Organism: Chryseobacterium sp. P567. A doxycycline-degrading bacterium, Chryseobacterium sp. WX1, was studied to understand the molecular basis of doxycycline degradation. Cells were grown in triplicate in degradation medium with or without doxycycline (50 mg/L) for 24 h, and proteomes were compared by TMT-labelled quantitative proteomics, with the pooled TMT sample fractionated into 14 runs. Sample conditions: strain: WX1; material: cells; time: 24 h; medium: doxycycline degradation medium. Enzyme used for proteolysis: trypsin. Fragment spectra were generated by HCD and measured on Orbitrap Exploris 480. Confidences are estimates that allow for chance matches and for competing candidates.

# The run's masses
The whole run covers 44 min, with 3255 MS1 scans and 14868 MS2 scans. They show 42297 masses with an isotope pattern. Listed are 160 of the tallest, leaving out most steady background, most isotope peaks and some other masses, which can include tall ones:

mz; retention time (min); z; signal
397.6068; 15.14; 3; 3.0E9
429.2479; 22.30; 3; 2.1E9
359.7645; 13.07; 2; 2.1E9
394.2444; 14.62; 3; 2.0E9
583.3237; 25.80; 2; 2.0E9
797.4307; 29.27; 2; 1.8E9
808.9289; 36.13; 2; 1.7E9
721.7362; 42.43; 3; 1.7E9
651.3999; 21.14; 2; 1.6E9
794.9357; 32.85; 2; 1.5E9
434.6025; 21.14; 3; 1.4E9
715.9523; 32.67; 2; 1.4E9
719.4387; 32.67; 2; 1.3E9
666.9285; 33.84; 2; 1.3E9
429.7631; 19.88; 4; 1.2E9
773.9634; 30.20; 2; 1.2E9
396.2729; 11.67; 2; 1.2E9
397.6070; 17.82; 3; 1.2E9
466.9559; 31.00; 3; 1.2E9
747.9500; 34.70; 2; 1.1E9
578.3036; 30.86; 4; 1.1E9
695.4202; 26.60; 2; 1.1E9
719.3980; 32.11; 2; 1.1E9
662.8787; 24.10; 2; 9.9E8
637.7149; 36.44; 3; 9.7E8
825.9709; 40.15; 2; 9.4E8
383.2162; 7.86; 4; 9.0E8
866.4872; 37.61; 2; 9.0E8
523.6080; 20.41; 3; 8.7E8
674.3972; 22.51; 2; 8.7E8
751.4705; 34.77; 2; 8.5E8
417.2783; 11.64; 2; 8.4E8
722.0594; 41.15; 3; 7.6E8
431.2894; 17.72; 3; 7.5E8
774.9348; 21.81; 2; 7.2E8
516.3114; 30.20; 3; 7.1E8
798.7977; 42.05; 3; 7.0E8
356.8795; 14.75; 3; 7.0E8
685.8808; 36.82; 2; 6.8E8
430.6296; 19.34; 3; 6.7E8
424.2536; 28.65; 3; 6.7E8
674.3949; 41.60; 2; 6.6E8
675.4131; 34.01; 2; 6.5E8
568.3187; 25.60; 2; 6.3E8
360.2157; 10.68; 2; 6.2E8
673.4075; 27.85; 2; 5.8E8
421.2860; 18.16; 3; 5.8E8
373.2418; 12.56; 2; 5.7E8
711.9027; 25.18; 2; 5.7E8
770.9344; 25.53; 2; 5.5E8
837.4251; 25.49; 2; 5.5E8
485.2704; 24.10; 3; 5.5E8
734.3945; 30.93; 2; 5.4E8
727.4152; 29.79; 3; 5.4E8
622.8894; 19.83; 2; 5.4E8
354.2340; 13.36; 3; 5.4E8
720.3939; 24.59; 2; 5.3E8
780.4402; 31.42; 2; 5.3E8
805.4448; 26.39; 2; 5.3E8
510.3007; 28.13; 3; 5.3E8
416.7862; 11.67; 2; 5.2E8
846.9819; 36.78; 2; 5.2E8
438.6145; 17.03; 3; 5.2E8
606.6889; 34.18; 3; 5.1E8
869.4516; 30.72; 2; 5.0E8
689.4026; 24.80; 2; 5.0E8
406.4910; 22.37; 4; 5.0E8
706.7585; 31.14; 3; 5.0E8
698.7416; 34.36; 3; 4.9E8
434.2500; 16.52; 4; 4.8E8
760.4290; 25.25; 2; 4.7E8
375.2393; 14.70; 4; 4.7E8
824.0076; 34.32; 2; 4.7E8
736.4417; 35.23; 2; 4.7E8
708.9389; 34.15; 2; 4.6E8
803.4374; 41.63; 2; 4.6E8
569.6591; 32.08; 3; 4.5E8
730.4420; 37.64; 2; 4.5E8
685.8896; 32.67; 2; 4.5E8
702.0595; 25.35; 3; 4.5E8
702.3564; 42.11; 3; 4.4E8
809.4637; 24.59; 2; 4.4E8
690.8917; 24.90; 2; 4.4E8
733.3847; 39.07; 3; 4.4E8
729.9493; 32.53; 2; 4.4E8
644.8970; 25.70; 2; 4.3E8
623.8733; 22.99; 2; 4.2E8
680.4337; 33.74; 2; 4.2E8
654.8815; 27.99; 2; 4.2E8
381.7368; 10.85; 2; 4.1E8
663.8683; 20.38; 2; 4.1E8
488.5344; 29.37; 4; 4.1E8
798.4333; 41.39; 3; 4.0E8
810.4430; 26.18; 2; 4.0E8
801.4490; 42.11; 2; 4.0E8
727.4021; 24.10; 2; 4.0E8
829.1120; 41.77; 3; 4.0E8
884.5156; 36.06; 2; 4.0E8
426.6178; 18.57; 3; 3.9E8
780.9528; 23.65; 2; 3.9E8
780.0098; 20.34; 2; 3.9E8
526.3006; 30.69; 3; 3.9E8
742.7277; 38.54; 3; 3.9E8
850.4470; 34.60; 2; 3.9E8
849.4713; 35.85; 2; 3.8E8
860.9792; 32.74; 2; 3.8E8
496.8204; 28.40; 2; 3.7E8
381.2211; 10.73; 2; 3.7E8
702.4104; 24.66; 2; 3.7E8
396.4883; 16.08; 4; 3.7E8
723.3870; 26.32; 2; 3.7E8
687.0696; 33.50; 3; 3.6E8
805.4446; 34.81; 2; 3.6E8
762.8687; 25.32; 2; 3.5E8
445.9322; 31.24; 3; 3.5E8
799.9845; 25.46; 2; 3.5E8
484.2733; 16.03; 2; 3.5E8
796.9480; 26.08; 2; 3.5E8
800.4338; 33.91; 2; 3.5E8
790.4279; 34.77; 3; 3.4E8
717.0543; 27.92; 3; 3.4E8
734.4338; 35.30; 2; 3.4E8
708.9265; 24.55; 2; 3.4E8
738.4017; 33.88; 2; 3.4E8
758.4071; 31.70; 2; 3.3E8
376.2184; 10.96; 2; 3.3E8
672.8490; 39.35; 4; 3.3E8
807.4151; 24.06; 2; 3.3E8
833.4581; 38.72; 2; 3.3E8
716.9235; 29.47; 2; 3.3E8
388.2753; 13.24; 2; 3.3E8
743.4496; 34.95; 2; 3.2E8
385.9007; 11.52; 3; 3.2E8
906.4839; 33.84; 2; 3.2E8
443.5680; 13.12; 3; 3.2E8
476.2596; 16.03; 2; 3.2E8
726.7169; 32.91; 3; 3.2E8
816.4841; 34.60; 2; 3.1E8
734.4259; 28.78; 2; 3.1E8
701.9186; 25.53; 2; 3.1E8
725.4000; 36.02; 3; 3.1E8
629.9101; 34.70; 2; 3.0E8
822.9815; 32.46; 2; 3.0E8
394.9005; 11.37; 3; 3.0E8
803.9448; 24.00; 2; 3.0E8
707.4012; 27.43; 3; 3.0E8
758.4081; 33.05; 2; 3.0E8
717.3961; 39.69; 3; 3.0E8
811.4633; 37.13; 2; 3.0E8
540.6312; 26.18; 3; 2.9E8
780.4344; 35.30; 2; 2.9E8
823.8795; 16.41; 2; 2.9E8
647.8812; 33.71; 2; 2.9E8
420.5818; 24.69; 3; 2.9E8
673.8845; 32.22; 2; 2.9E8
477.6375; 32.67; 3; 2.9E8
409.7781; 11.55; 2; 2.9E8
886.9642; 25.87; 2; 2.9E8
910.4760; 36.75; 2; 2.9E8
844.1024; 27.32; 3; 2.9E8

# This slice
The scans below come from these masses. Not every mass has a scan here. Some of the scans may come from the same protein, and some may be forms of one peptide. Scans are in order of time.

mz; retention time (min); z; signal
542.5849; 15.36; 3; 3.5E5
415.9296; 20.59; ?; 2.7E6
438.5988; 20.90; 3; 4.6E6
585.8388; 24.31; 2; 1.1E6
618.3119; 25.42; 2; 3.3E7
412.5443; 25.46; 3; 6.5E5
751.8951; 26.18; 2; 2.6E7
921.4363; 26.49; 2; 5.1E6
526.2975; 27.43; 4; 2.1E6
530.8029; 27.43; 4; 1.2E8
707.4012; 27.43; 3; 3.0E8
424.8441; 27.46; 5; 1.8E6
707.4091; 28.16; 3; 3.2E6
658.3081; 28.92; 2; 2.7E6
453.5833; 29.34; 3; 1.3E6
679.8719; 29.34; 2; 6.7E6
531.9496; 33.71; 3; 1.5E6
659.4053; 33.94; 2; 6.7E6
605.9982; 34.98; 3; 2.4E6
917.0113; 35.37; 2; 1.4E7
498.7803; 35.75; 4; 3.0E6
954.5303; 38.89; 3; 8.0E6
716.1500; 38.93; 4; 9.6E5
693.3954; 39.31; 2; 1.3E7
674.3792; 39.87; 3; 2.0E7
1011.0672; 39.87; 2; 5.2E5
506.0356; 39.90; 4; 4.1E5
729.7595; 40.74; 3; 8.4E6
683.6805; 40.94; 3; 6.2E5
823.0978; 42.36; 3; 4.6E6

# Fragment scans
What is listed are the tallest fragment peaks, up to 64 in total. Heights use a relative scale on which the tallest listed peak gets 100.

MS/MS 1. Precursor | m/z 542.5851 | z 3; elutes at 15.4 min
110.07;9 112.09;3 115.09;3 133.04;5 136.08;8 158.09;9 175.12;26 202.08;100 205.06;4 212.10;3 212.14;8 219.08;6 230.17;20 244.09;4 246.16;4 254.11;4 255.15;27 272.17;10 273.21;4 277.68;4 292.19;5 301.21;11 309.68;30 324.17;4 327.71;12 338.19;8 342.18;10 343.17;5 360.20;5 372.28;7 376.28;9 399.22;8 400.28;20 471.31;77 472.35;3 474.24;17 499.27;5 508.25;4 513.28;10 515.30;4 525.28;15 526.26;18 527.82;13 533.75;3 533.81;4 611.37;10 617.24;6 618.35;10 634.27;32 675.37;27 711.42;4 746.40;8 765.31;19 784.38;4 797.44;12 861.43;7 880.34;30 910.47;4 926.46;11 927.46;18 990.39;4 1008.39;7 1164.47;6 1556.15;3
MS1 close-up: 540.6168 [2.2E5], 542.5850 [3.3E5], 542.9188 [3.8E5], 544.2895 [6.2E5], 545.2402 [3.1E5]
Peaks accounted for:
175.12: y1 +R
246.16: y2 +A
360.20: y3 +N
474.24: y4 +N
634.27: y5 +C[+57.0215]
765.31: y6 +M
880.34: y7 +D
1008.39: y9 +GA
301.21: b1 +[+229.1629]-A
400.28: b2 +V
471.31: b3 +A
618.35: b4 +M[+15.9949]
675.37: b5 +G
746.40: b6 +A
861.43: b7 +D
158.09: y1-NH3
343.17: y3-NH3
617.24: y5-NH3
990.39: y9-H2O
611.37: b5-CH4SO
797.44: b7-CH4SO
273.21: a1
372.28: a2
205.06: int. M[+15.9949]G
219.08: int. AM[+15.9949]
244.09: int. GAD
112.09: immonium R-NH3
133.04: immonium C(cam)
230.17: tag ion
Likeliest peptide: [+229.1629]-AVAM[+15.9949]GADMC[+57.0215]NNAR [99%]
Protein: Glutamate synthase (AOB46_16215, A0A0N1KRS4, Chryseobacterium indologenes)

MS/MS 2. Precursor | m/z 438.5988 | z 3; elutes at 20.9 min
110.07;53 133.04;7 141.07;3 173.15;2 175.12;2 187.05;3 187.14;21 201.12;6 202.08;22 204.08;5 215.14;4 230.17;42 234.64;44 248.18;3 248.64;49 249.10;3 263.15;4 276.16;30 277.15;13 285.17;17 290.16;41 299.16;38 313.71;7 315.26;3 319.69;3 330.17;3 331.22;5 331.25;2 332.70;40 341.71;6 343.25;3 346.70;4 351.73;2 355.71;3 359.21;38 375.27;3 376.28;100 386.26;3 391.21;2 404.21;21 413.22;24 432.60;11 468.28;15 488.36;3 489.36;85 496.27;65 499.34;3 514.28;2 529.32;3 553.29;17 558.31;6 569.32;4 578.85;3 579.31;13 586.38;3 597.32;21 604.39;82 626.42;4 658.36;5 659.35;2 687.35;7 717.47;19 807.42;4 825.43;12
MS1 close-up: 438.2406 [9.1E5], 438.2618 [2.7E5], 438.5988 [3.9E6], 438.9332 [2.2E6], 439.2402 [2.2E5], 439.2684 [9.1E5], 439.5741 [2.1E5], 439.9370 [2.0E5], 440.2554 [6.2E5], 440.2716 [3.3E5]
Peaks accounted for:
376.28: y1 +K[+229.1629]
489.36: y2 +I
604.39: y3 +D
717.47: y4 +L
359.21: b1 +[+229.1629]-E
496.27: b2 +H
248.64: b2++
597.32: b3 +T
299.16: b3++
355.71: b4++ +L
825.43: b5 +D
413.22: b5++
586.38: y3-H2O
579.31: b3-H2O
290.16: b3-H2O++
346.70: b4-H2O++
807.42: b5-H2O
404.21: b5-H2O++
331.22: a1
468.28: a2
569.32: a3
432.60: precursor-H2O+++
187.14: int. TL-CO
215.14: int. TL
330.17: int. TLD
110.07: immonium H
230.17: tag ion
Likeliest peptide: [+229.1629]-EHTLDIK[+229.1629] [99%]
Protein: L-lysine-epsilon aminotransferase (EU348_22120, A0A411DTT3, Chryseobacterium indologenes)

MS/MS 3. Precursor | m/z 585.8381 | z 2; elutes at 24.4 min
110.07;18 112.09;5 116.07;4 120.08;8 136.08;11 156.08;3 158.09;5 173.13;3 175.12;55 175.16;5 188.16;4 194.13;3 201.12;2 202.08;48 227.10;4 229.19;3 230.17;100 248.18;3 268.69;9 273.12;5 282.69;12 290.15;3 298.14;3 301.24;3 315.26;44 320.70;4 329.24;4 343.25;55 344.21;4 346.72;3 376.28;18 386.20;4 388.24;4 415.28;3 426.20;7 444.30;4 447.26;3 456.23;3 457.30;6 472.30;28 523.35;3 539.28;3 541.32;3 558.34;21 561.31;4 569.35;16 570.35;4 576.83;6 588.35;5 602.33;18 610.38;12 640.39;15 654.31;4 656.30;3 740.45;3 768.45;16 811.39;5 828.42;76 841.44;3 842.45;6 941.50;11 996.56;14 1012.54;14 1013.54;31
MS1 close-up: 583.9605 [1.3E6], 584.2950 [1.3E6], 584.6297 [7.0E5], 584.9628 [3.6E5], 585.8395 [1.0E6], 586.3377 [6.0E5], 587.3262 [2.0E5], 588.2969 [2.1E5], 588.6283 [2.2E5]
Peaks accounted for:
175.12: y1 +R
290.15: y2 +D
602.33: y5 +AQL
828.42: y7 +PE
343.25: b1 +[+229.1629]-L
569.35: b3 +PE
640.39: b4 +A
768.45: b5 +Q
996.56: b7 +LD
158.09: y1-NH3
273.12: y2-NH3
386.20: y3-NH3
811.39: y7-NH3
315.26: a1
740.45: a5
227.10: int. PE
298.14: int. PEA
426.20: int. PEAQ
539.28: int. PEAQL
654.31: int. PEAQLD
112.09: immonium R-NH3
230.17: tag ion
Likeliest peptide: [+229.1629]-LPEAQLDR [98%]
Protein: MoxR family ATPase (EU348_11940, A0A411DNA2, Chryseobacterium indologenes)

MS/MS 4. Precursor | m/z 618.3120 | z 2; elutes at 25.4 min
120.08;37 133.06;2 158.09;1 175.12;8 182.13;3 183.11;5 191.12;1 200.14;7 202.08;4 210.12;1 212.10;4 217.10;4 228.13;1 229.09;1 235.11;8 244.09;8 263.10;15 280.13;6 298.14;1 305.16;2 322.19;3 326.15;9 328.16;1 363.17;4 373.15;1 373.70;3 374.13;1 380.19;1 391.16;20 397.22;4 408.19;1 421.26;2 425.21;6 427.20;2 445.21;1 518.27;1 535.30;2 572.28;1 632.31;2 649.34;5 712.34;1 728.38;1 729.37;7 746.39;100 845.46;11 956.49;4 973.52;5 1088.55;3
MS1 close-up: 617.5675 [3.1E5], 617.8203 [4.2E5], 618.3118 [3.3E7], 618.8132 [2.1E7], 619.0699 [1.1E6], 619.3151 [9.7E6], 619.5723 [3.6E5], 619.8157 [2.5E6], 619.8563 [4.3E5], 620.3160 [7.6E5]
Peaks accounted for:
175.12: y1 +R
322.19: y2 +F
421.26: y3 +V
535.30: y4 +N
649.34: y5 +N
746.39: y6 +P
373.70: y6++
845.46: y7 +V
973.52: y8 +Q
1088.55: y9 +D
263.10: b2 +FD
391.16: b3 +Q
158.09: y1-NH3
305.16: y2-NH3
518.27: y4-NH3
632.31: y5-NH3
729.37: y6-NH3
956.49: y8-NH3
373.15: b3-H2O
374.13: b3-NH3
235.11: a2
363.17: a3
200.14: int. QV-CO
212.10: int. PN
228.13: int. QV
229.09: int. NN
244.09: int. DQ
326.15: int. PNN
328.16: int. NNV
425.21: int. VPNN
572.28: int. PNNVF
120.08: immonium F
Likeliest peptide: FDQVPNNVFR [99%]
Protein: L-lysine-epsilon aminotransferase (EU348_22120, A0A411DTT3, Chryseobacterium indologenes)

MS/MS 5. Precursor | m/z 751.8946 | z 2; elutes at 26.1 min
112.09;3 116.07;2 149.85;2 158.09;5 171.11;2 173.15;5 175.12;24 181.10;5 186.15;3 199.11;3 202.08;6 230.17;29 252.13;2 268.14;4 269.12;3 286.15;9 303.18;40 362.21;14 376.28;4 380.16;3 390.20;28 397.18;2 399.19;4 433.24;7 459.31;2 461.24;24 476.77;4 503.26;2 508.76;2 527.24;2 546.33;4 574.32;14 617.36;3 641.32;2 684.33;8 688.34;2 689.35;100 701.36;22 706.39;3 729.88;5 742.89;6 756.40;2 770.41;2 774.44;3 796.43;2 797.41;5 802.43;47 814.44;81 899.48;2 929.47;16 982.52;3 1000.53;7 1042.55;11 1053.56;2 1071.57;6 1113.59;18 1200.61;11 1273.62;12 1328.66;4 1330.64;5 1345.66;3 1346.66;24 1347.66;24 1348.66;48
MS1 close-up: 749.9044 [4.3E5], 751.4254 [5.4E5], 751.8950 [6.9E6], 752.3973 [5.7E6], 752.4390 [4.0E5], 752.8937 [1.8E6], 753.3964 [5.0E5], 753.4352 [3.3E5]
Peaks accounted for:
175.12: y1 +R
303.18: y2 +Q
503.26: y4 +AE
701.36: y6 +PT
814.44: y7 +L
929.47: y8 +D
1042.55: y9 +I
1113.59: y10 +A
390.20: b1 +[+229.1629]-C[+57.0215]
461.24: b2 +A
574.32: b3 +I
689.35: b4 +D
802.43: b5 +L
899.48: b6 +P
1000.53: b7 +T
1071.57: b8 +A
1200.61: b9 +E
158.09: y1-NH3
286.15: y2-NH3
684.33: y6-NH3
796.43: y7-H2O
797.41: y7-NH3
982.52: b7-H2O
1053.56: b8-H2O
362.21: a1
433.24: a2
546.33: a3
774.44: a5
742.89: precursor-H2O++
171.11: int. PT-CO
181.10: int. PT-H2O
199.11: int. PT
399.19: int. PTAE
112.09: immonium R-NH3
230.17: tag ion
Likeliest peptide: [+229.1629]-C[+57.0215]AIDLPTAEQR [99%]
Protein: L-lysine-epsilon aminotransferase (EU348_22120, A0A411DTT3, Chryseobacterium indologenes)

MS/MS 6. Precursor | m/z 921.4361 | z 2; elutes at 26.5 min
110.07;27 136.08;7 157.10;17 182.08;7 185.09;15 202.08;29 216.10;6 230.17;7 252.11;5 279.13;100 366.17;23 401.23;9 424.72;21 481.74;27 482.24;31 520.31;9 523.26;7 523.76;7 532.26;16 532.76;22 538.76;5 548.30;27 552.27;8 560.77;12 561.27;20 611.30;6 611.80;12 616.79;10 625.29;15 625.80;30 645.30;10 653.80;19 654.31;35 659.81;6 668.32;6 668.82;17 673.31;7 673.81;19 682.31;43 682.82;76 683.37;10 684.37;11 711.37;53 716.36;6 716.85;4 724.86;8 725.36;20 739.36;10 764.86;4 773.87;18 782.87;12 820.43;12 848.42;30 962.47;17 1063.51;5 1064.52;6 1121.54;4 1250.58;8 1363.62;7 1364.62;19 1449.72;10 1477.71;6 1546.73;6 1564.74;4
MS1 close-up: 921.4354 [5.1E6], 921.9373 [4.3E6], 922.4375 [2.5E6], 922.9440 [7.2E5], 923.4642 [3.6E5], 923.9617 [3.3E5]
Peaks accounted for:
182.08: y1 +Y
279.13: y2 +P
366.17: y3 +S
401.23: b2 +[+229.1629]-GN
548.30: b3 +F
711.37: b4 +Y
848.42: b5 +H
962.47: b6 +N
1063.51: b7 +T
532.26: b7++
560.77: b8++ +G
625.29: b9++ +E
653.80: b10++ +G
1363.62: b11 +G
682.31: b11++
523.26: b7-H2O++
616.79: b9-NH3++
645.30: b10-NH3++
673.31: b11-H2O++
673.81: b11-NH3++
520.31: a3
683.37: a4
820.43: a5
157.10: int. SP-CO
185.09: int. SP
216.10: int. NT
252.11: int. HN
110.07: immonium H
136.08: immonium Y
230.17: tag ion
523.76: b7-H2O++ isotope
1064.52: b7 isotope
Likeliest peptide: [+229.1629]-GNFYHNTGEGGISPY [99%]
Protein: Glutamate synthase (AOB46_16215, A0A0N1KRS4, Chryseobacterium indologenes)

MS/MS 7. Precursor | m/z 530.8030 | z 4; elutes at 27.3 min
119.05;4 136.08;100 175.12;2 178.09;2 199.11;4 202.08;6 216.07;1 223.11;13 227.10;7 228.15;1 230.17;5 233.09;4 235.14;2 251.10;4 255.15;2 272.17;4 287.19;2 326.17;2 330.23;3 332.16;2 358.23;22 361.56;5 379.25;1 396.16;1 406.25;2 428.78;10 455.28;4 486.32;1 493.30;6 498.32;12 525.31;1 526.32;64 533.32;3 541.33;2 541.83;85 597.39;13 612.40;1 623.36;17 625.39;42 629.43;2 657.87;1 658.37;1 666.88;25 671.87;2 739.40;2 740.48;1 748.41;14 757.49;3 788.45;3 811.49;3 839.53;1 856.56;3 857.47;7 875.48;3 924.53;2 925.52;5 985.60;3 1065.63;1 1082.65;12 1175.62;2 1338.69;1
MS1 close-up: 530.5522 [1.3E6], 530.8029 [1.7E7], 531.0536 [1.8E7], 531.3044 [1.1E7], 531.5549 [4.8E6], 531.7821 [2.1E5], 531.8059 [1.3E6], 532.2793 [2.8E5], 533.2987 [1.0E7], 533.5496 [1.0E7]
Peaks accounted for:
175.12: y1 +R
272.17: y2 +P
629.43: y3 +K[+229.1629]
757.49: y4 +Q
379.25: y4++
856.56: y5 +V
428.78: y5++
985.60: y6 +E
493.30: y6++
1082.65: y7 +P
541.83: y7++
361.56: y7+++
623.36: y8++ +Y
666.88: y9++ +S
748.41: y10++ +Y
287.19: b1 +[+229.1629]-G
358.23: b2 +A
455.28: b3 +P
526.32: b4 +A
625.39: b5 +V
788.45: b6 +Y
875.48: b7 +S
255.15: y2-NH3
612.40: y3-NH3
839.53: y5-NH3
1065.63: y7-NH3
533.32: y7-NH3++
657.87: y9-H2O++
739.40: y10-H2O++
857.47: b7-H2O
330.23: a2
498.32: a4
597.39: a5
199.11: int. PE-CO
223.11: int. YS-CO
227.10: int. PE
233.09: int. YS-H2O
251.10: int. YS
326.17: int. PEV
486.32: int. QK[+229.1629]
811.49: int. PEVQK[+229.1629]
136.08: immonium Y
230.17: tag ion
658.37: y9-H2O++ isotope
Likeliest peptide: [+229.1629]-GAPAVYSYPEVQK[+229.1629]PR [99%]
Protein: NADH-quinone oxidoreductase subunit I (nuoI, A0A1Z3W833, Chryseobacterium indologenes)

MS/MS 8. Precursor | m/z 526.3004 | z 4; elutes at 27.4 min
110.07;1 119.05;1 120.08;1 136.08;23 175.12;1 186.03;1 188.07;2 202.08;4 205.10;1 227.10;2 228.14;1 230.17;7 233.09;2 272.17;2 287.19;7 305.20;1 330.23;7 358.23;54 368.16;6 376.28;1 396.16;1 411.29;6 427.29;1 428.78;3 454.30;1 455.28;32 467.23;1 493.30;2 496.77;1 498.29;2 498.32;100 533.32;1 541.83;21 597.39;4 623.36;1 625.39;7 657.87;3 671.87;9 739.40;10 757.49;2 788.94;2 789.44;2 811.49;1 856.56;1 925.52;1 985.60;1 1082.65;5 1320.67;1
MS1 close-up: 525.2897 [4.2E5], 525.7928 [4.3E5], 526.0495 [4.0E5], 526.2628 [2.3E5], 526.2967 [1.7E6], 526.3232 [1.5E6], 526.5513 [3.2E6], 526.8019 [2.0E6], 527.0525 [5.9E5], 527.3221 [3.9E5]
Relative to scan 7, this peptide measures about 18.01 Da lighter. Recurring here: scan 7's y4, y5, y5++, y6, y6++, y7, y7++ and y8++. Moved by the same mass, divided by the ion's charge: that scan's y9++ to 657.87, y10++ to 739.40.
Peaks accounted for:
175.12: y1 +R
272.17: y2 +P
757.49: y4 +QK[+229.1629]
856.56: y5 +V
428.78: y5++
985.60: y6 +E
493.30: y6++
1082.65: y7 +P
541.83: y7++
623.36: y8++ +Y
657.87: y9++ +S[-18.0106]
739.40: y10++ +Y
788.94: y11++ +V
287.19: b1 +[+229.1629]-G
358.23: b2 +A
455.28: b3 +P
625.39: b5 +AV
533.32: y7-NH3++
330.23: a2
427.29: a3
597.39: a5
205.10: int. YS[-18.0106]-CO
227.10: int. PE
233.09: int. YS[-18.0106]
396.16: int. YS[-18.0106]Y
811.49: int. PEVQK[+229.1629]
136.08: immonium Y
230.17: tag ion
789.44: y11++ isotope
Likeliest peptide: [+229.1629]-GAPAVYS[-18.0106]YPEVQK[+229.1629]PR [90%]
Protein: NADH-quinone oxidoreductase subunit I (nuoI, A0A1Z3W833, Chryseobacterium indologenes)

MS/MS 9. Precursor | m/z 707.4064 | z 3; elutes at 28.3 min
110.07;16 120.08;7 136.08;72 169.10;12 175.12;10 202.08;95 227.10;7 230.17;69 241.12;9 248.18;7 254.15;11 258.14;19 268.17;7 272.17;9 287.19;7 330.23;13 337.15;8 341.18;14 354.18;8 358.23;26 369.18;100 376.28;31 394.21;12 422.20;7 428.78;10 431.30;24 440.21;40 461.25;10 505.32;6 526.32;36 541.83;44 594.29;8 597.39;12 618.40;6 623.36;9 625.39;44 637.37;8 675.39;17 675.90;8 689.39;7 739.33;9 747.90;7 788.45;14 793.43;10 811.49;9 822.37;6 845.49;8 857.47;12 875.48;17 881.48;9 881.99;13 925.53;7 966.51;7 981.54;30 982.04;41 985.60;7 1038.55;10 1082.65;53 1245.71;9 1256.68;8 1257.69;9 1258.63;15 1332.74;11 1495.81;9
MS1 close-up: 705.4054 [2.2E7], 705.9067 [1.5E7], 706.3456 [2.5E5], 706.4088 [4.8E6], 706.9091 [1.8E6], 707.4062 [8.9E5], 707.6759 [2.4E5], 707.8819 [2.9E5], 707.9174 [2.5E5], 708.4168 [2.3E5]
The same neutral mass as scan 7, at another charge. Shared peaks include scan 7's b7, y1, y2, y5++, y6, y7, y7++ and y8++.
Peaks accounted for:
175.12: y1 +R
272.17: y2 +P
428.78: y5++ +VQK[+229.1629]
985.60: y6 +E
1082.65: y7 +P
541.83: y7++
1245.71: y8 +Y
623.36: y8++
1332.74: y9 +S
1495.81: y10 +Y
881.99: y13++ +PAV
287.19: b1 +[+229.1629]-G
358.23: b2 +A
526.32: b4 +PA
625.39: b5 +V
788.45: b6 +Y
875.48: b7 +S
1038.55: b8 +Y
857.47: b7-H2O
330.23: a2
597.39: a5
268.17: int. PAV
811.49: int. PEVQK[+229.1629]
136.08: immonium Y
230.17: tag ion
Likeliest peptide: [+229.1629]-GAPAVYSYPEVQK[+229.1629]PR [90%]
Protein: NADH-quinone oxidoreductase subunit I (nuoI, A0A1Z3W833, Chryseobacterium indologenes)

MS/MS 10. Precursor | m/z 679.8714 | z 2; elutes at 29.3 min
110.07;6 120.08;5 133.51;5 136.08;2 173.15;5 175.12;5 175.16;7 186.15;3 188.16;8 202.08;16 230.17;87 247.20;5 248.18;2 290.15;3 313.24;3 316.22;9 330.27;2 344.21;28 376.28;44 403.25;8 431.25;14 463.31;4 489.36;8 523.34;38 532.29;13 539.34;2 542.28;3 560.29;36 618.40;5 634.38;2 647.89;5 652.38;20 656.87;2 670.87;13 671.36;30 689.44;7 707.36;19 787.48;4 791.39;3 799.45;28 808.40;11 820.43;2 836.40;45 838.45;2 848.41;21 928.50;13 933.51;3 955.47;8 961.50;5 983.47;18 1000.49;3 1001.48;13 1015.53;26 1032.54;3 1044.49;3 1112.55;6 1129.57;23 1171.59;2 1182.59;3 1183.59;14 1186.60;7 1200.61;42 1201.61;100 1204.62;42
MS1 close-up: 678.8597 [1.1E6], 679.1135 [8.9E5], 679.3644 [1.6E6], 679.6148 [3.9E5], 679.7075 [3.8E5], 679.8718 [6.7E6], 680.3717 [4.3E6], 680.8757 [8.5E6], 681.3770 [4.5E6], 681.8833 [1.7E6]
Peaks accounted for:
376.28: y1 +K[+229.1629]
523.34: y2 +F
652.38: y3 +E
799.45: y4 +F
928.50: y5 +E
1015.53: y6 +S
344.21: b1 +[+229.1629]-N
431.25: b2 +S
560.29: b3 +E
707.36: b4 +F
836.40: b5 +E
983.47: b6 +F
634.38: y3-H2O
542.28: b3-H2O
316.22: a1
403.25: a2
532.29: a3
808.40: a5
955.47: a6
670.87: precursor-H2O++
671.36: precursor-NH3++
120.08: immonium F
230.17: tag ion
Likeliest peptide: [+229.1629]-NSEFEFK[+229.1629] [99%]
Protein: MoxR family ATPase (EU348_11940, A0A411DNA2, Chryseobacterium indologenes)

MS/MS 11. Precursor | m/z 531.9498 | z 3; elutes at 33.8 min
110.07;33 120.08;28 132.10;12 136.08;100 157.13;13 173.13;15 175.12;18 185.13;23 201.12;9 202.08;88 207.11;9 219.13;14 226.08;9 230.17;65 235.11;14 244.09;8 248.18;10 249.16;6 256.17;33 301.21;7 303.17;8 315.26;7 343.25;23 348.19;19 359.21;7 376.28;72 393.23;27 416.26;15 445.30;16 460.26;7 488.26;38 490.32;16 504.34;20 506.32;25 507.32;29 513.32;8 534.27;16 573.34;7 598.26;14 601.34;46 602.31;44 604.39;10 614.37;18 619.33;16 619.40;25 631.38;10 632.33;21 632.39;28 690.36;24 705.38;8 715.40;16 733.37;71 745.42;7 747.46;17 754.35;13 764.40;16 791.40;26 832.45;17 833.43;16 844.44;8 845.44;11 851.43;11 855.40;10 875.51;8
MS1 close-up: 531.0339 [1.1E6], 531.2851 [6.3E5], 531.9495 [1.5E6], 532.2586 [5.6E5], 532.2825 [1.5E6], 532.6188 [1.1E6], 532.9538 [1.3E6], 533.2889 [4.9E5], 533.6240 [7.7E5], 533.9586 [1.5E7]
Peaks accounted for:
376.28: y1 +K[+229.1629]
507.32: y2 +M
301.21: b1 +[+229.1629]-A
602.31: b3 +WD
715.40: b4 +L
844.44: b5 +E
619.33: y3-NH3
733.37: y4-NH3
488.26: y6-NH3++
230.17: tag ion
Likeliest peptide: [+229.1629]-AWDLENEMK[+229.1629] [98%]
Protein: ABC transporter ATP-binding protein (EU348_06500, A0A411DKQ8, Chryseobacterium indologenes)

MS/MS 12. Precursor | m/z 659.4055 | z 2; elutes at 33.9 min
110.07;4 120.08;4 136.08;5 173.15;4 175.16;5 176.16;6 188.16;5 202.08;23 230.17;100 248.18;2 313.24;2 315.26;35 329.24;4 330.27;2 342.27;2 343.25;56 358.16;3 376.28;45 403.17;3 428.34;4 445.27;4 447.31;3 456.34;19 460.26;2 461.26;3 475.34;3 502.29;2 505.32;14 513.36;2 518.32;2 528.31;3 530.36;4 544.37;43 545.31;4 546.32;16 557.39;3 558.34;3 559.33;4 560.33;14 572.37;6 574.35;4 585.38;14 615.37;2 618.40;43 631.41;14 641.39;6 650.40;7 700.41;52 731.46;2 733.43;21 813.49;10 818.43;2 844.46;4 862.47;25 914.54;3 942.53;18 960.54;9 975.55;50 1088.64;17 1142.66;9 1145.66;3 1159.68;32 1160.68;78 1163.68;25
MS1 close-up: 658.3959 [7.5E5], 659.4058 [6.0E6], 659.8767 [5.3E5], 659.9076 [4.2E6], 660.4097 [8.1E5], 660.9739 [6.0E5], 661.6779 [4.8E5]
Peaks accounted for:
376.28: y1 +K[+229.1629]
505.32: y2 +E
618.40: y3 +L
733.43: y4 +D
862.47: y5 +E
975.55: y6 +I
343.25: b1 +[+229.1629]-I
456.34: b2 +I
585.38: b3 +E
700.41: b4 +D
813.49: b5 +L
942.53: b6 +E
844.46: y5-H2O
315.26: a1
428.34: a2
557.39: a3
914.54: a6
650.40: precursor-H2O++
358.16: int. IED
230.17: tag ion
Likeliest peptide: [+229.1629]-IIEDLEK[+229.1629] [98%]
Protein: DUF5683 domain-containing protein (EU348_16850, A0A411DQY9, Chryseobacterium indologenes)

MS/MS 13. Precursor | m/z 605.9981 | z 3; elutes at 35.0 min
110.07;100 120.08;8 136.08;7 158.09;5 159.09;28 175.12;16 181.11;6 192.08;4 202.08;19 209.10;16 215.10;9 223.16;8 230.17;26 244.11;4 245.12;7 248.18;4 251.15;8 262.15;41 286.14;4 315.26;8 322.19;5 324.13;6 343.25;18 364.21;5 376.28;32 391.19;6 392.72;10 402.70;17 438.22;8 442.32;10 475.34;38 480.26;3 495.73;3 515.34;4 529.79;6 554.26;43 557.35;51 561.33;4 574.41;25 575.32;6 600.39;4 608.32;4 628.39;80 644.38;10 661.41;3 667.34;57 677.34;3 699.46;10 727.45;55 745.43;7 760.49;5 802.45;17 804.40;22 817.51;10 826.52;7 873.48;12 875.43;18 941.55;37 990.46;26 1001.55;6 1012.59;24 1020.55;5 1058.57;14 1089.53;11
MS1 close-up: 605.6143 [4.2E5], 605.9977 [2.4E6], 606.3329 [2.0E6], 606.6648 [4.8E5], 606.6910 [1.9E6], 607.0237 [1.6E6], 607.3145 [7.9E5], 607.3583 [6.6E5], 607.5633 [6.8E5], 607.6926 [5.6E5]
Peaks accounted for:
175.12: y1 +R
262.15: y2 +S
391.19: y3 +E
554.26: y4 +Y
667.34: y5 +L
804.40: y6 +H
402.70: y6++
875.43: y7 +A
438.22: y7++
990.46: y8 +D
495.73: y8++
1089.53: y9 +V
343.25: b1 +[+229.1629]-I
442.32: b2 +V
557.35: b3 +D
628.39: b4 +A
727.45: b5 +V
826.52: b6 +V
941.55: b7 +D
1012.59: b8 +A
575.32: b9++ +H
158.09: y1-NH3
245.12: y2-NH3
315.26: a1
600.39: a4
699.46: a5
181.11: int. AH-CO
209.10: int. AH
215.10: int. VD
223.16: int. HL-CO
251.15: int. HL
286.14: int. VDA
322.19: int. AHL
324.13: int. DAH
110.07: immonium H
136.08: immonium Y
230.17: tag ion
Likeliest peptide: [+229.1629]-IVDAVVDAHLYESR [99%]
Protein: DUF5683 domain-containing protein (EU348_16850, A0A411DQY9, Chryseobacterium indologenes)

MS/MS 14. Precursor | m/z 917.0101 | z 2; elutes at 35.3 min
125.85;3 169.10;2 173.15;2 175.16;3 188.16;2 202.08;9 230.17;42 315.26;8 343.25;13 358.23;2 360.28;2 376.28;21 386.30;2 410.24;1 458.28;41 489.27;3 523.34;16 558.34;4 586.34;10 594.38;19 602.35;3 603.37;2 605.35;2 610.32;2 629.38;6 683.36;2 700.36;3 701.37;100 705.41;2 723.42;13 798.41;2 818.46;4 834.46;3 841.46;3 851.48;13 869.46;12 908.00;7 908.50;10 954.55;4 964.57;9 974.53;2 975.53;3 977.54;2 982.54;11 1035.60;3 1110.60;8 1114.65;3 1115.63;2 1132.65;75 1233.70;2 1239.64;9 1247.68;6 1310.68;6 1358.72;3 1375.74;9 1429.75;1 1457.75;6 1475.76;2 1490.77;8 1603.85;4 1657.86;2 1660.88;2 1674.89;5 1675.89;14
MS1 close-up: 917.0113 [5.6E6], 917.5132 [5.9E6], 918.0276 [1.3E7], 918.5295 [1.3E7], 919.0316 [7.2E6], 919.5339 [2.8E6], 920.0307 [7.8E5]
Peaks accounted for:
376.28: y1 +K[+229.1629]
523.34: y2 +F
594.38: y3 +A
723.42: y4 +E
851.48: y5 +Q
964.57: y6 +L
1035.60: y7 +A
1132.65: y8 +P
1247.68: y9 +N[+0.9840]
1375.74: y10 +Q
1490.77: y11 +D
343.25: b1 +[+229.1629]-L
458.28: b2 +D
586.34: b3 +Q
701.37: b4 +N[+0.9840]
869.46: b6 +PA
982.54: b7 +L
1110.60: b8 +Q
1239.64: b9 +E
1310.68: b10 +A
1457.75: b11 +F
705.41: y4-H2O
834.46: y5-NH3
1114.65: y8-H2O
1115.63: y8-NH3
1358.72: y10-NH3
683.36: b4-H2O
315.26: a1
558.34: a3
841.46: a6
954.55: a7
1429.75: a11
908.00: precursor-H2O++
908.50: precursor-NH3++
169.10: int. PA
410.24: int. PALQ
610.32: int. PALQEA
230.17: tag ion
Likeliest peptide: [+229.1629]-LDQN[+0.9840]PALQEAFK[+229.1629] [99%]
Protein: YdhG-like domain-containing protein (EU348_08120, A0A411DLA0, Chryseobacterium indologenes)

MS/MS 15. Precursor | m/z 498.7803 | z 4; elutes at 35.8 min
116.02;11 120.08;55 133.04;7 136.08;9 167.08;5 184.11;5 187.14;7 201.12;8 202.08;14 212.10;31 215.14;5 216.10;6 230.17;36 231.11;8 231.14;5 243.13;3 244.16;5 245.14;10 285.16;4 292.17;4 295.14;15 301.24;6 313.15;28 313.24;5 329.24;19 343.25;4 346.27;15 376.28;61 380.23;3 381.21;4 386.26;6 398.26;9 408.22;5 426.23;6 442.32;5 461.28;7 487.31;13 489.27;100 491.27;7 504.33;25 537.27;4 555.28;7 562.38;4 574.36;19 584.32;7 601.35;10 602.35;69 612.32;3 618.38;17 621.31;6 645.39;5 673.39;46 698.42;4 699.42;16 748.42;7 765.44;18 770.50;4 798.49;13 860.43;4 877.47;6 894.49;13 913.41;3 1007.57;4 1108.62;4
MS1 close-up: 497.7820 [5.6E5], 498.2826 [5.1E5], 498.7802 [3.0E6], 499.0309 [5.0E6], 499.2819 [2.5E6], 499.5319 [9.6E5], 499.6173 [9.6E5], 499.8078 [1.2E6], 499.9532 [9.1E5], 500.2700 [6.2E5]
Peaks accounted for:
376.28: y1 +K[+229.1629]
504.33: y2 +Q
618.38: y3 +N
765.44: y4 +F
894.49: y5 +E
1007.57: y6 +L
1108.62: y7 +T
329.24: b1 +[+229.1629]-V
489.27: b2 +C[+57.0215]
602.35: b3 +L
673.39: b4 +A
487.31: y2-NH3
244.16: y2-NH3++
601.35: y3-NH3
748.42: y4-NH3
877.47: y5-NH3
301.24: a1
461.28: a2
574.36: a3
645.39: a4
184.11: int. PN-CO
187.14: int. TL-CO
212.10: int. PN
215.14: int. TL
216.10: int. NT
243.13: int. LE
295.14: int. PNT-H2O
313.15: int. PNT
426.23: int. PNTL
555.28: int. PNTLE
120.08: immonium F
133.04: immonium C(cam)
230.17: tag ion
Likeliest peptide: [+229.1629]-VC[+57.0215]LAPNTLEFNQK[+229.1629] [99%]
Protein: Thioredoxin family protein (EU348_01840, A0A411DHY6, Chryseobacterium indologenes)

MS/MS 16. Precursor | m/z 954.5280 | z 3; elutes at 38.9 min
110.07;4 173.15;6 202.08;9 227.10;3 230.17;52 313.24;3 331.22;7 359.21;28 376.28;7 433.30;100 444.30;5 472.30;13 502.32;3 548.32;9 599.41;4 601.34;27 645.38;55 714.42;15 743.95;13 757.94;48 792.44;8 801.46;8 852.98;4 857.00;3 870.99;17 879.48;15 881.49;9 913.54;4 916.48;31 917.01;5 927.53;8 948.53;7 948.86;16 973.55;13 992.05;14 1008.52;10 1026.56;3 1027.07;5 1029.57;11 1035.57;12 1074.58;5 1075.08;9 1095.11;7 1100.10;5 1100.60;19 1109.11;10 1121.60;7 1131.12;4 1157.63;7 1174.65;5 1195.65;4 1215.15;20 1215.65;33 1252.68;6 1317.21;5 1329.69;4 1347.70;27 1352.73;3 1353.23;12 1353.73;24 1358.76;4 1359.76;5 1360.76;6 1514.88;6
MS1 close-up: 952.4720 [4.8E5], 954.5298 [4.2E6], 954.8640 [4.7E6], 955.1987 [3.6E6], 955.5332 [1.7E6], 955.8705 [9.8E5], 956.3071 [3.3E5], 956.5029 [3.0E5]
Peaks accounted for:
376.28: y1 +K[+229.1629]
433.30: y2 +G
548.32: y3 +N[+0.9840]
645.38: y4 +P
792.44: y5 +F
879.48: y6 +S
1008.52: y7 +E
1121.60: y8 +I
1347.70: y10 +PE
852.98: y11++ +K[+229.1629]
881.49: y12++ +G
917.01: y13++ +A
973.55: y14++ +L
1074.58: y16++ +SD
1131.12: y17++ +I
1195.65: y18++ +E
359.21: b1 +[+229.1629]-E
472.30: b2 +I
601.34: b3 +E
714.42: b4 +I
801.46: b5 +S
916.48: b6 +D
1029.57: b7 +L
1100.60: b8 +A
1157.63: b9 +G
1514.88: b10 +K[+229.1629]
757.94: b10++
870.99: b12++ +PE
927.53: b13++ +I
992.05: b14++ +E
1035.57: b15++ +S
1109.11: b16++ +F
1215.15: b18++ +PN[+0.9840]
1329.69: y10-H2O
1026.56: b15-H2O++
1100.10: b16-H2O++
331.22: a1
444.30: a2
948.53: precursor-H2O+++
948.86: precursor-NH3+++
227.10: int. PE
599.41: int. LAGK[+229.1629]
230.17: tag ion
1027.07: b15-H2O++ isotope
1075.08: y16++ isotope
1215.65: b18++ isotope
Likeliest peptide: [+229.1629]-EIEISDLAGK[+229.1629]PEIESFPN[+0.9840]GK[+229.1629] [99%]
Protein: 5'(3')-deoxyribonucleotidase (EU348_06505, A0A411DKH8, Chryseobacterium indologenes)

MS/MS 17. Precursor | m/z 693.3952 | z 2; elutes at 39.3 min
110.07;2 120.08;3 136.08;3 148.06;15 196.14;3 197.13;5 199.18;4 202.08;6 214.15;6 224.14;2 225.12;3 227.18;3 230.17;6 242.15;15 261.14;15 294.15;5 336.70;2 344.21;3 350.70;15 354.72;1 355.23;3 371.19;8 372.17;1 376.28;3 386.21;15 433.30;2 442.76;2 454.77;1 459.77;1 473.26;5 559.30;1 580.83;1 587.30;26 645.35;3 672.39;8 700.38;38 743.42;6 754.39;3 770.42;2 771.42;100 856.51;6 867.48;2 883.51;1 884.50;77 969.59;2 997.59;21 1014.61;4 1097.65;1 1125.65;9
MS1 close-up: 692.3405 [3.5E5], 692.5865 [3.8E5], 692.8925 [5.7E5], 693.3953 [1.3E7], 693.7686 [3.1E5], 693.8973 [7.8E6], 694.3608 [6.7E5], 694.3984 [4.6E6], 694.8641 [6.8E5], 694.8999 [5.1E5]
Peaks accounted for:
148.06: y1 +E
261.14: y2 +I
344.21: b1 +[+229.1629]-N
473.26: b2 +E
587.30: b3 +N
700.38: b4 +L
771.42: b5 +A
884.50: b6 +L
997.59: b7 +L
1125.65: b8 +Q
371.19: y3-H2O
372.17: y3-NH3
754.39: b5-NH3
867.48: b6-NH3
559.30: a3
672.39: a4
743.42: a5
856.51: a6
969.59: a7
1097.65: a8
199.18: int. LL-CO
214.15: int. LQ-CO
227.18: int. LL
242.15: int. LQ
355.23: int. LLQ
230.17: tag ion
Likeliest peptide: [+229.1629]-NENLALLQIE [99%]
Protein: L-lysine-epsilon aminotransferase (EU348_22120, A0A411DTT3, Chryseobacterium indologenes)

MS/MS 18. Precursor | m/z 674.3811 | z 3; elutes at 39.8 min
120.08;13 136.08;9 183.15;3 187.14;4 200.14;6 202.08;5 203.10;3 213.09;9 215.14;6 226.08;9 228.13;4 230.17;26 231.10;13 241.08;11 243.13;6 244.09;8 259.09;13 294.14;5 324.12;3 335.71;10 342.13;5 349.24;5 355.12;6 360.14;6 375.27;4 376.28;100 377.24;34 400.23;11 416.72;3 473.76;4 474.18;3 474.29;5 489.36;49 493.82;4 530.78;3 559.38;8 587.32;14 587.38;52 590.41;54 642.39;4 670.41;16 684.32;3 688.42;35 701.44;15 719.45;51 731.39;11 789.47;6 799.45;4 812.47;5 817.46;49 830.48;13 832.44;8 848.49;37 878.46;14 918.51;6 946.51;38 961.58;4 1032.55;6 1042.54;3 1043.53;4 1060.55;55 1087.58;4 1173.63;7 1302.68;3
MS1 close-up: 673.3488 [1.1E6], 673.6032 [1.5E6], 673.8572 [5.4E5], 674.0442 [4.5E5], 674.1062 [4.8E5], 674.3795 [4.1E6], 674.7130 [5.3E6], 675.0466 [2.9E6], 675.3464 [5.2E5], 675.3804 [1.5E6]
Peaks accounted for:
376.28: y1 +K[+229.1629]
489.36: y2 +I
590.41: y3 +T
719.45: y4 +E
848.49: y5 +E
961.58: y6 +L
377.24: b1 +[+229.1629]-F
474.29: b2 +P
587.38: b3 +I
688.42: b4 +T
817.46: b5 +E
946.51: b6 +E
1060.55: b7 +N
1173.63: b8 +L
1302.68: b9 +E
701.44: y4-H2O
830.48: y5-H2O
670.41: b4-H2O
799.45: b5-H2O
1042.54: b7-H2O
1043.53: b7-NH3
349.24: a1
559.38: a3
789.47: a5
918.51: a6
1032.55: a7
187.14: int. IT-CO
200.14: int. NL-CO
203.10: int. TE-CO
213.09: int. TE-H2O
215.14: int. IT
226.08: int. EN-H2O
228.13: int. NL
231.10: int. TE
241.08: int. EE-H2O
243.13: int. LE
244.09: int. EN
259.09: int. EE
342.13: int. TEE-H2O
360.14: int. TEE
474.18: int. TEEN
684.32: int. PITEEN
120.08: immonium F
230.17: tag ion
Likeliest peptide: [+229.1629]-FPITEENLEETIK[+229.1629] [99%]
Protein: L-lysine-epsilon aminotransferase (EU348_22120, A0A411DTT3, Chryseobacterium indologenes)

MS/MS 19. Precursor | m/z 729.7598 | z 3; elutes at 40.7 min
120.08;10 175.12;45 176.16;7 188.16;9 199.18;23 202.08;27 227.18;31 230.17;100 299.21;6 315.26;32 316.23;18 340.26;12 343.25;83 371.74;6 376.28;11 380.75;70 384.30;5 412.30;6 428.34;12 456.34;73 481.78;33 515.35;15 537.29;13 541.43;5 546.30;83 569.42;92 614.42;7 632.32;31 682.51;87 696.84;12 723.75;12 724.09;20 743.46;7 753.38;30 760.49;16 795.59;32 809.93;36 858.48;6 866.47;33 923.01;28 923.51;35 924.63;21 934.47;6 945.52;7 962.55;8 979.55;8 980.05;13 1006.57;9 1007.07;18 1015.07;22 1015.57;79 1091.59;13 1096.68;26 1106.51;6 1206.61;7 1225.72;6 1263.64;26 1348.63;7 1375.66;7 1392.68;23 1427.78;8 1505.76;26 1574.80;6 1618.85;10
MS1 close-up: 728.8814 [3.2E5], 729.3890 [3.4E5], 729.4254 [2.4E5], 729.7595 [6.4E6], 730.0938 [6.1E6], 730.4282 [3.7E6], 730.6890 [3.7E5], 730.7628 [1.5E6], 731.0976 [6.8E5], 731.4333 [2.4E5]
Peaks accounted for:
175.12: y1 +R
316.23: y3++ +VK[+229.1629]
760.49: y4 +E
380.75: y4++
962.55: y6 +SD
481.78: y6++
1091.59: y7 +E
546.30: y7++
1206.61: y8 +N[+0.9840]
1263.64: y9 +G
632.32: y9++
1392.68: y10 +E
696.84: y10++
1505.76: y11 +I
753.38: y11++
1618.85: y12 +I
809.93: y12++
866.47: y13++ +L
923.01: y14++ +I
343.25: b1 +[+229.1629]-L
456.34: b2 +I
569.42: b3 +L
682.51: b4 +I
795.59: b5 +I
924.63: b6 +E
1096.68: b8 +GN[+0.9840]
1225.72: b9 +E
1427.78: b11 +SD
515.35: y2-NH3
614.42: y3-NH3
743.46: y4-NH3
371.74: y4-H2O++
858.48: y5-NH3
945.52: y6-NH3
537.29: y7-H2O++
1375.66: y10-NH3
315.26: a1
428.34: a2
541.43: a3
723.75: precursor-H2O+++
724.09: precursor-NH3+++
199.18: int. IL-CO
227.18: int. IL
340.26: int. ILI
230.17: tag ion
923.51: y14++ isotope
Likeliest peptide: [+229.1629]-LILIIEGN[+0.9840]ESDEVK[+229.1629]R [99%]
Protein: Long-chain fatty acid--CoA ligase (EU348_06350, A0A411DKD8, Chryseobacterium indologenes)

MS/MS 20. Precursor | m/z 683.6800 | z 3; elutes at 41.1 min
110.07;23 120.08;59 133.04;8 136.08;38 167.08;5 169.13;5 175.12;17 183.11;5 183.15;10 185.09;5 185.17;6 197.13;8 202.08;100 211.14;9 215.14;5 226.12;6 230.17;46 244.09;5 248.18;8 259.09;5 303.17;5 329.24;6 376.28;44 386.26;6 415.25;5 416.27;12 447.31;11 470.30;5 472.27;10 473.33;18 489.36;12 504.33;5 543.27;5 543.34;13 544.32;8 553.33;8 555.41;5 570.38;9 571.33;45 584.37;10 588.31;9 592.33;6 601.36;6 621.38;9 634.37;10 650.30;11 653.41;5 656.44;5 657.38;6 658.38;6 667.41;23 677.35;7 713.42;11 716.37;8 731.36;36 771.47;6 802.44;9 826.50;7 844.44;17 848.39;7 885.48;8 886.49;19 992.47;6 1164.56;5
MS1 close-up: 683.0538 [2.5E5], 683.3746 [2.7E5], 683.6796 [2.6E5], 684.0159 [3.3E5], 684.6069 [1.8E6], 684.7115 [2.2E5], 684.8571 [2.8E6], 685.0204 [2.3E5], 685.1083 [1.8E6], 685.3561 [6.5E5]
Peaks accounted for:
175.12: y1 +R
544.32: y5
716.37: y7 +GN[+0.9840]
992.47: y9 +FE
731.36: b4
844.44: b5 +L
120.08: immonium F
230.17: tag ion
Likeliest peptide: [+229.1629]-EWADLVNFEGN[+0.9840]ANAIR [45%]
Protein: Deoxyguanosinetriphosphate triphosphohydrolase (EG352_05815, A0AAD1DYA1, Chryseobacterium indologenes), if the peptide is right

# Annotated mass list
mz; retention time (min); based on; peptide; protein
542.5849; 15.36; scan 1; [+229.1629]-AVAM[+15.9949]GADMC[+57.0215]NNAR; Glutamate synthase (A0A0N1KRS4)
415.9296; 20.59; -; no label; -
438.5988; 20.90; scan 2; [+229.1629]-EHTLDIK[+229.1629]; L-lysine-epsilon aminotransferase (A0A411DTT3)
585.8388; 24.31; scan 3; [+229.1629]-LPEAQLDR; MoxR family ATPase (A0A411DNA2)
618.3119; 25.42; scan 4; FDQVPNNVFR; L-lysine-epsilon aminotransferase (A0A411DTT3)
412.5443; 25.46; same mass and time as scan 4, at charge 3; FDQVPNNVFR; L-lysine-epsilon aminotransferase (A0A411DTT3)
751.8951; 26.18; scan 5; [+229.1629]-C[+57.0215]AIDLPTAEQR; L-lysine-epsilon aminotransferase (A0A411DTT3)
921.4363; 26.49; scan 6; [+229.1629]-GNFYHNTGEGGISPY; Glutamate synthase (A0A0N1KRS4)
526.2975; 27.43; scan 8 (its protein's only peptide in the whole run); [+229.1629]-GAPAVYS[-18.0106]YPEVQK[+229.1629]PR; nuoI (rests on one peptide)
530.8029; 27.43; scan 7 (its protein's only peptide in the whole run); [+229.1629]-GAPAVYSYPEVQK[+229.1629]PR; nuoI (rests on one peptide)
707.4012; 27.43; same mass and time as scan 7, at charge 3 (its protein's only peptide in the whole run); [+229.1629]-GAPAVYSYPEVQK[+229.1629]PR; nuoI (rests on one peptide)
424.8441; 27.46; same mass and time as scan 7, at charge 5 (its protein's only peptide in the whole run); [+229.1629]-GAPAVYSYPEVQK[+229.1629]PR; nuoI (rests on one peptide)
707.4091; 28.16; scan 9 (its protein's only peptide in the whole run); [+229.1629]-GAPAVYSYPEVQK[+229.1629]PR; nuoI (rests on one peptide)
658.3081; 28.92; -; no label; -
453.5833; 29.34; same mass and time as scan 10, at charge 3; [+229.1629]-NSEFEFK[+229.1629]; MoxR family ATPase (A0A411DNA2)
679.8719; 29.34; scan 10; [+229.1629]-NSEFEFK[+229.1629]; MoxR family ATPase (A0A411DNA2)
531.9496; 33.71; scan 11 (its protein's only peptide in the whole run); [+229.1629]-AWDLENEMK[+229.1629]; ABC transporter ATP-binding protein (A0A411DKQ8) (rests on one peptide)
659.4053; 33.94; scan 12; [+229.1629]-IIEDLEK[+229.1629]; DUF5683 domain-containing protein (A0A411DQY9)
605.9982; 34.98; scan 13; [+229.1629]-IVDAVVDAHLYESR; DUF5683 domain-containing protein (A0A411DQY9)
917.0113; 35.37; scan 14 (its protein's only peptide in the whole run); [+229.1629]-LDQN[+0.9840]PALQEAFK[+229.1629]; YdhG-like domain-containing protein (A0A411DLA0) (rests on one peptide)
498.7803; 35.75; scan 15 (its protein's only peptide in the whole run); [+229.1629]-VC[+57.0215]LAPNTLEFNQK[+229.1629]; Thioredoxin family protein (A0A411DHY6) (rests on one peptide)
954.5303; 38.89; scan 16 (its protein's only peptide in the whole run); [+229.1629]-EIEISDLAGK[+229.1629]PEIESFPN[+0.9840]GK[+229.1629]; 5'(3')-deoxyribonucleotidase (A0A411DKH8) (rests on one peptide)
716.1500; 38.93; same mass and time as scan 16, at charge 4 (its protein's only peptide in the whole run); [+229.1629]-EIEISDLAGK[+229.1629]PEIESFPN[+0.9840]GK[+229.1629]; 5'(3')-deoxyribonucleotidase (A0A411DKH8) (rests on one peptide)
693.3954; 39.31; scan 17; [+229.1629]-NENLALLQIE; L-lysine-epsilon aminotransferase (A0A411DTT3)
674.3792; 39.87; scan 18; [+229.1629]-FPITEENLEETIK[+229.1629]; L-lysine-epsilon aminotransferase (A0A411DTT3)
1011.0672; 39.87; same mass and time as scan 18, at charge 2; [+229.1629]-FPITEENLEETIK[+229.1629]; L-lysine-epsilon aminotransferase (A0A411DTT3)
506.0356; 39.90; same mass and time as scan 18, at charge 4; [+229.1629]-FPITEENLEETIK[+229.1629]; L-lysine-epsilon aminotransferase (A0A411DTT3)
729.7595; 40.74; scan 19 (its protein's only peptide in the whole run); [+229.1629]-LILIIEGN[+0.9840]ESDEVK[+229.1629]R; Long-chain fatty acid--CoA ligase (A0A411DKD8) (rests on one peptide)
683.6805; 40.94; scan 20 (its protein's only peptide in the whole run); [+229.1629]-EWADLVNFEGN[+0.9840]ANAIR (only a guess); Deoxyguanosinetriphosphate triphosphohydrolase (A0AAD1DYA1), if the peptide is right (rests on one peptide)
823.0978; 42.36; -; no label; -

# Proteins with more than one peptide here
- Scans 1 and 6: 2 peptides of Glutamate synthase (AOB46_16215, A0A0N1KRS4, Chryseobacterium indologenes). These scans cover residues 178-192 and 392-404 of its 505 residues.
- Scans 2, 4, 5, 17 and 18: 5 peptides of L-lysine-epsilon aminotransferase (EU348_22120, A0A411DTT3, Chryseobacterium indologenes). These scans cover residues 2-8, 192-214, 306-315 and 382-392 of its 441 residues.
- Scans 3 and 10: 2 peptides of MoxR family ATPase (EU348_11940, A0A411DNA2, Chryseobacterium indologenes). These scans cover residues 117-123 and 187-194 of its 343 residues.
- Scans 12 and 13: 2 peptides of DUF5683 domain-containing protein (EU348_16850, A0A411DQY9, Chryseobacterium indologenes). These scans cover residues 48-54 and 168-181 of its 212 residues.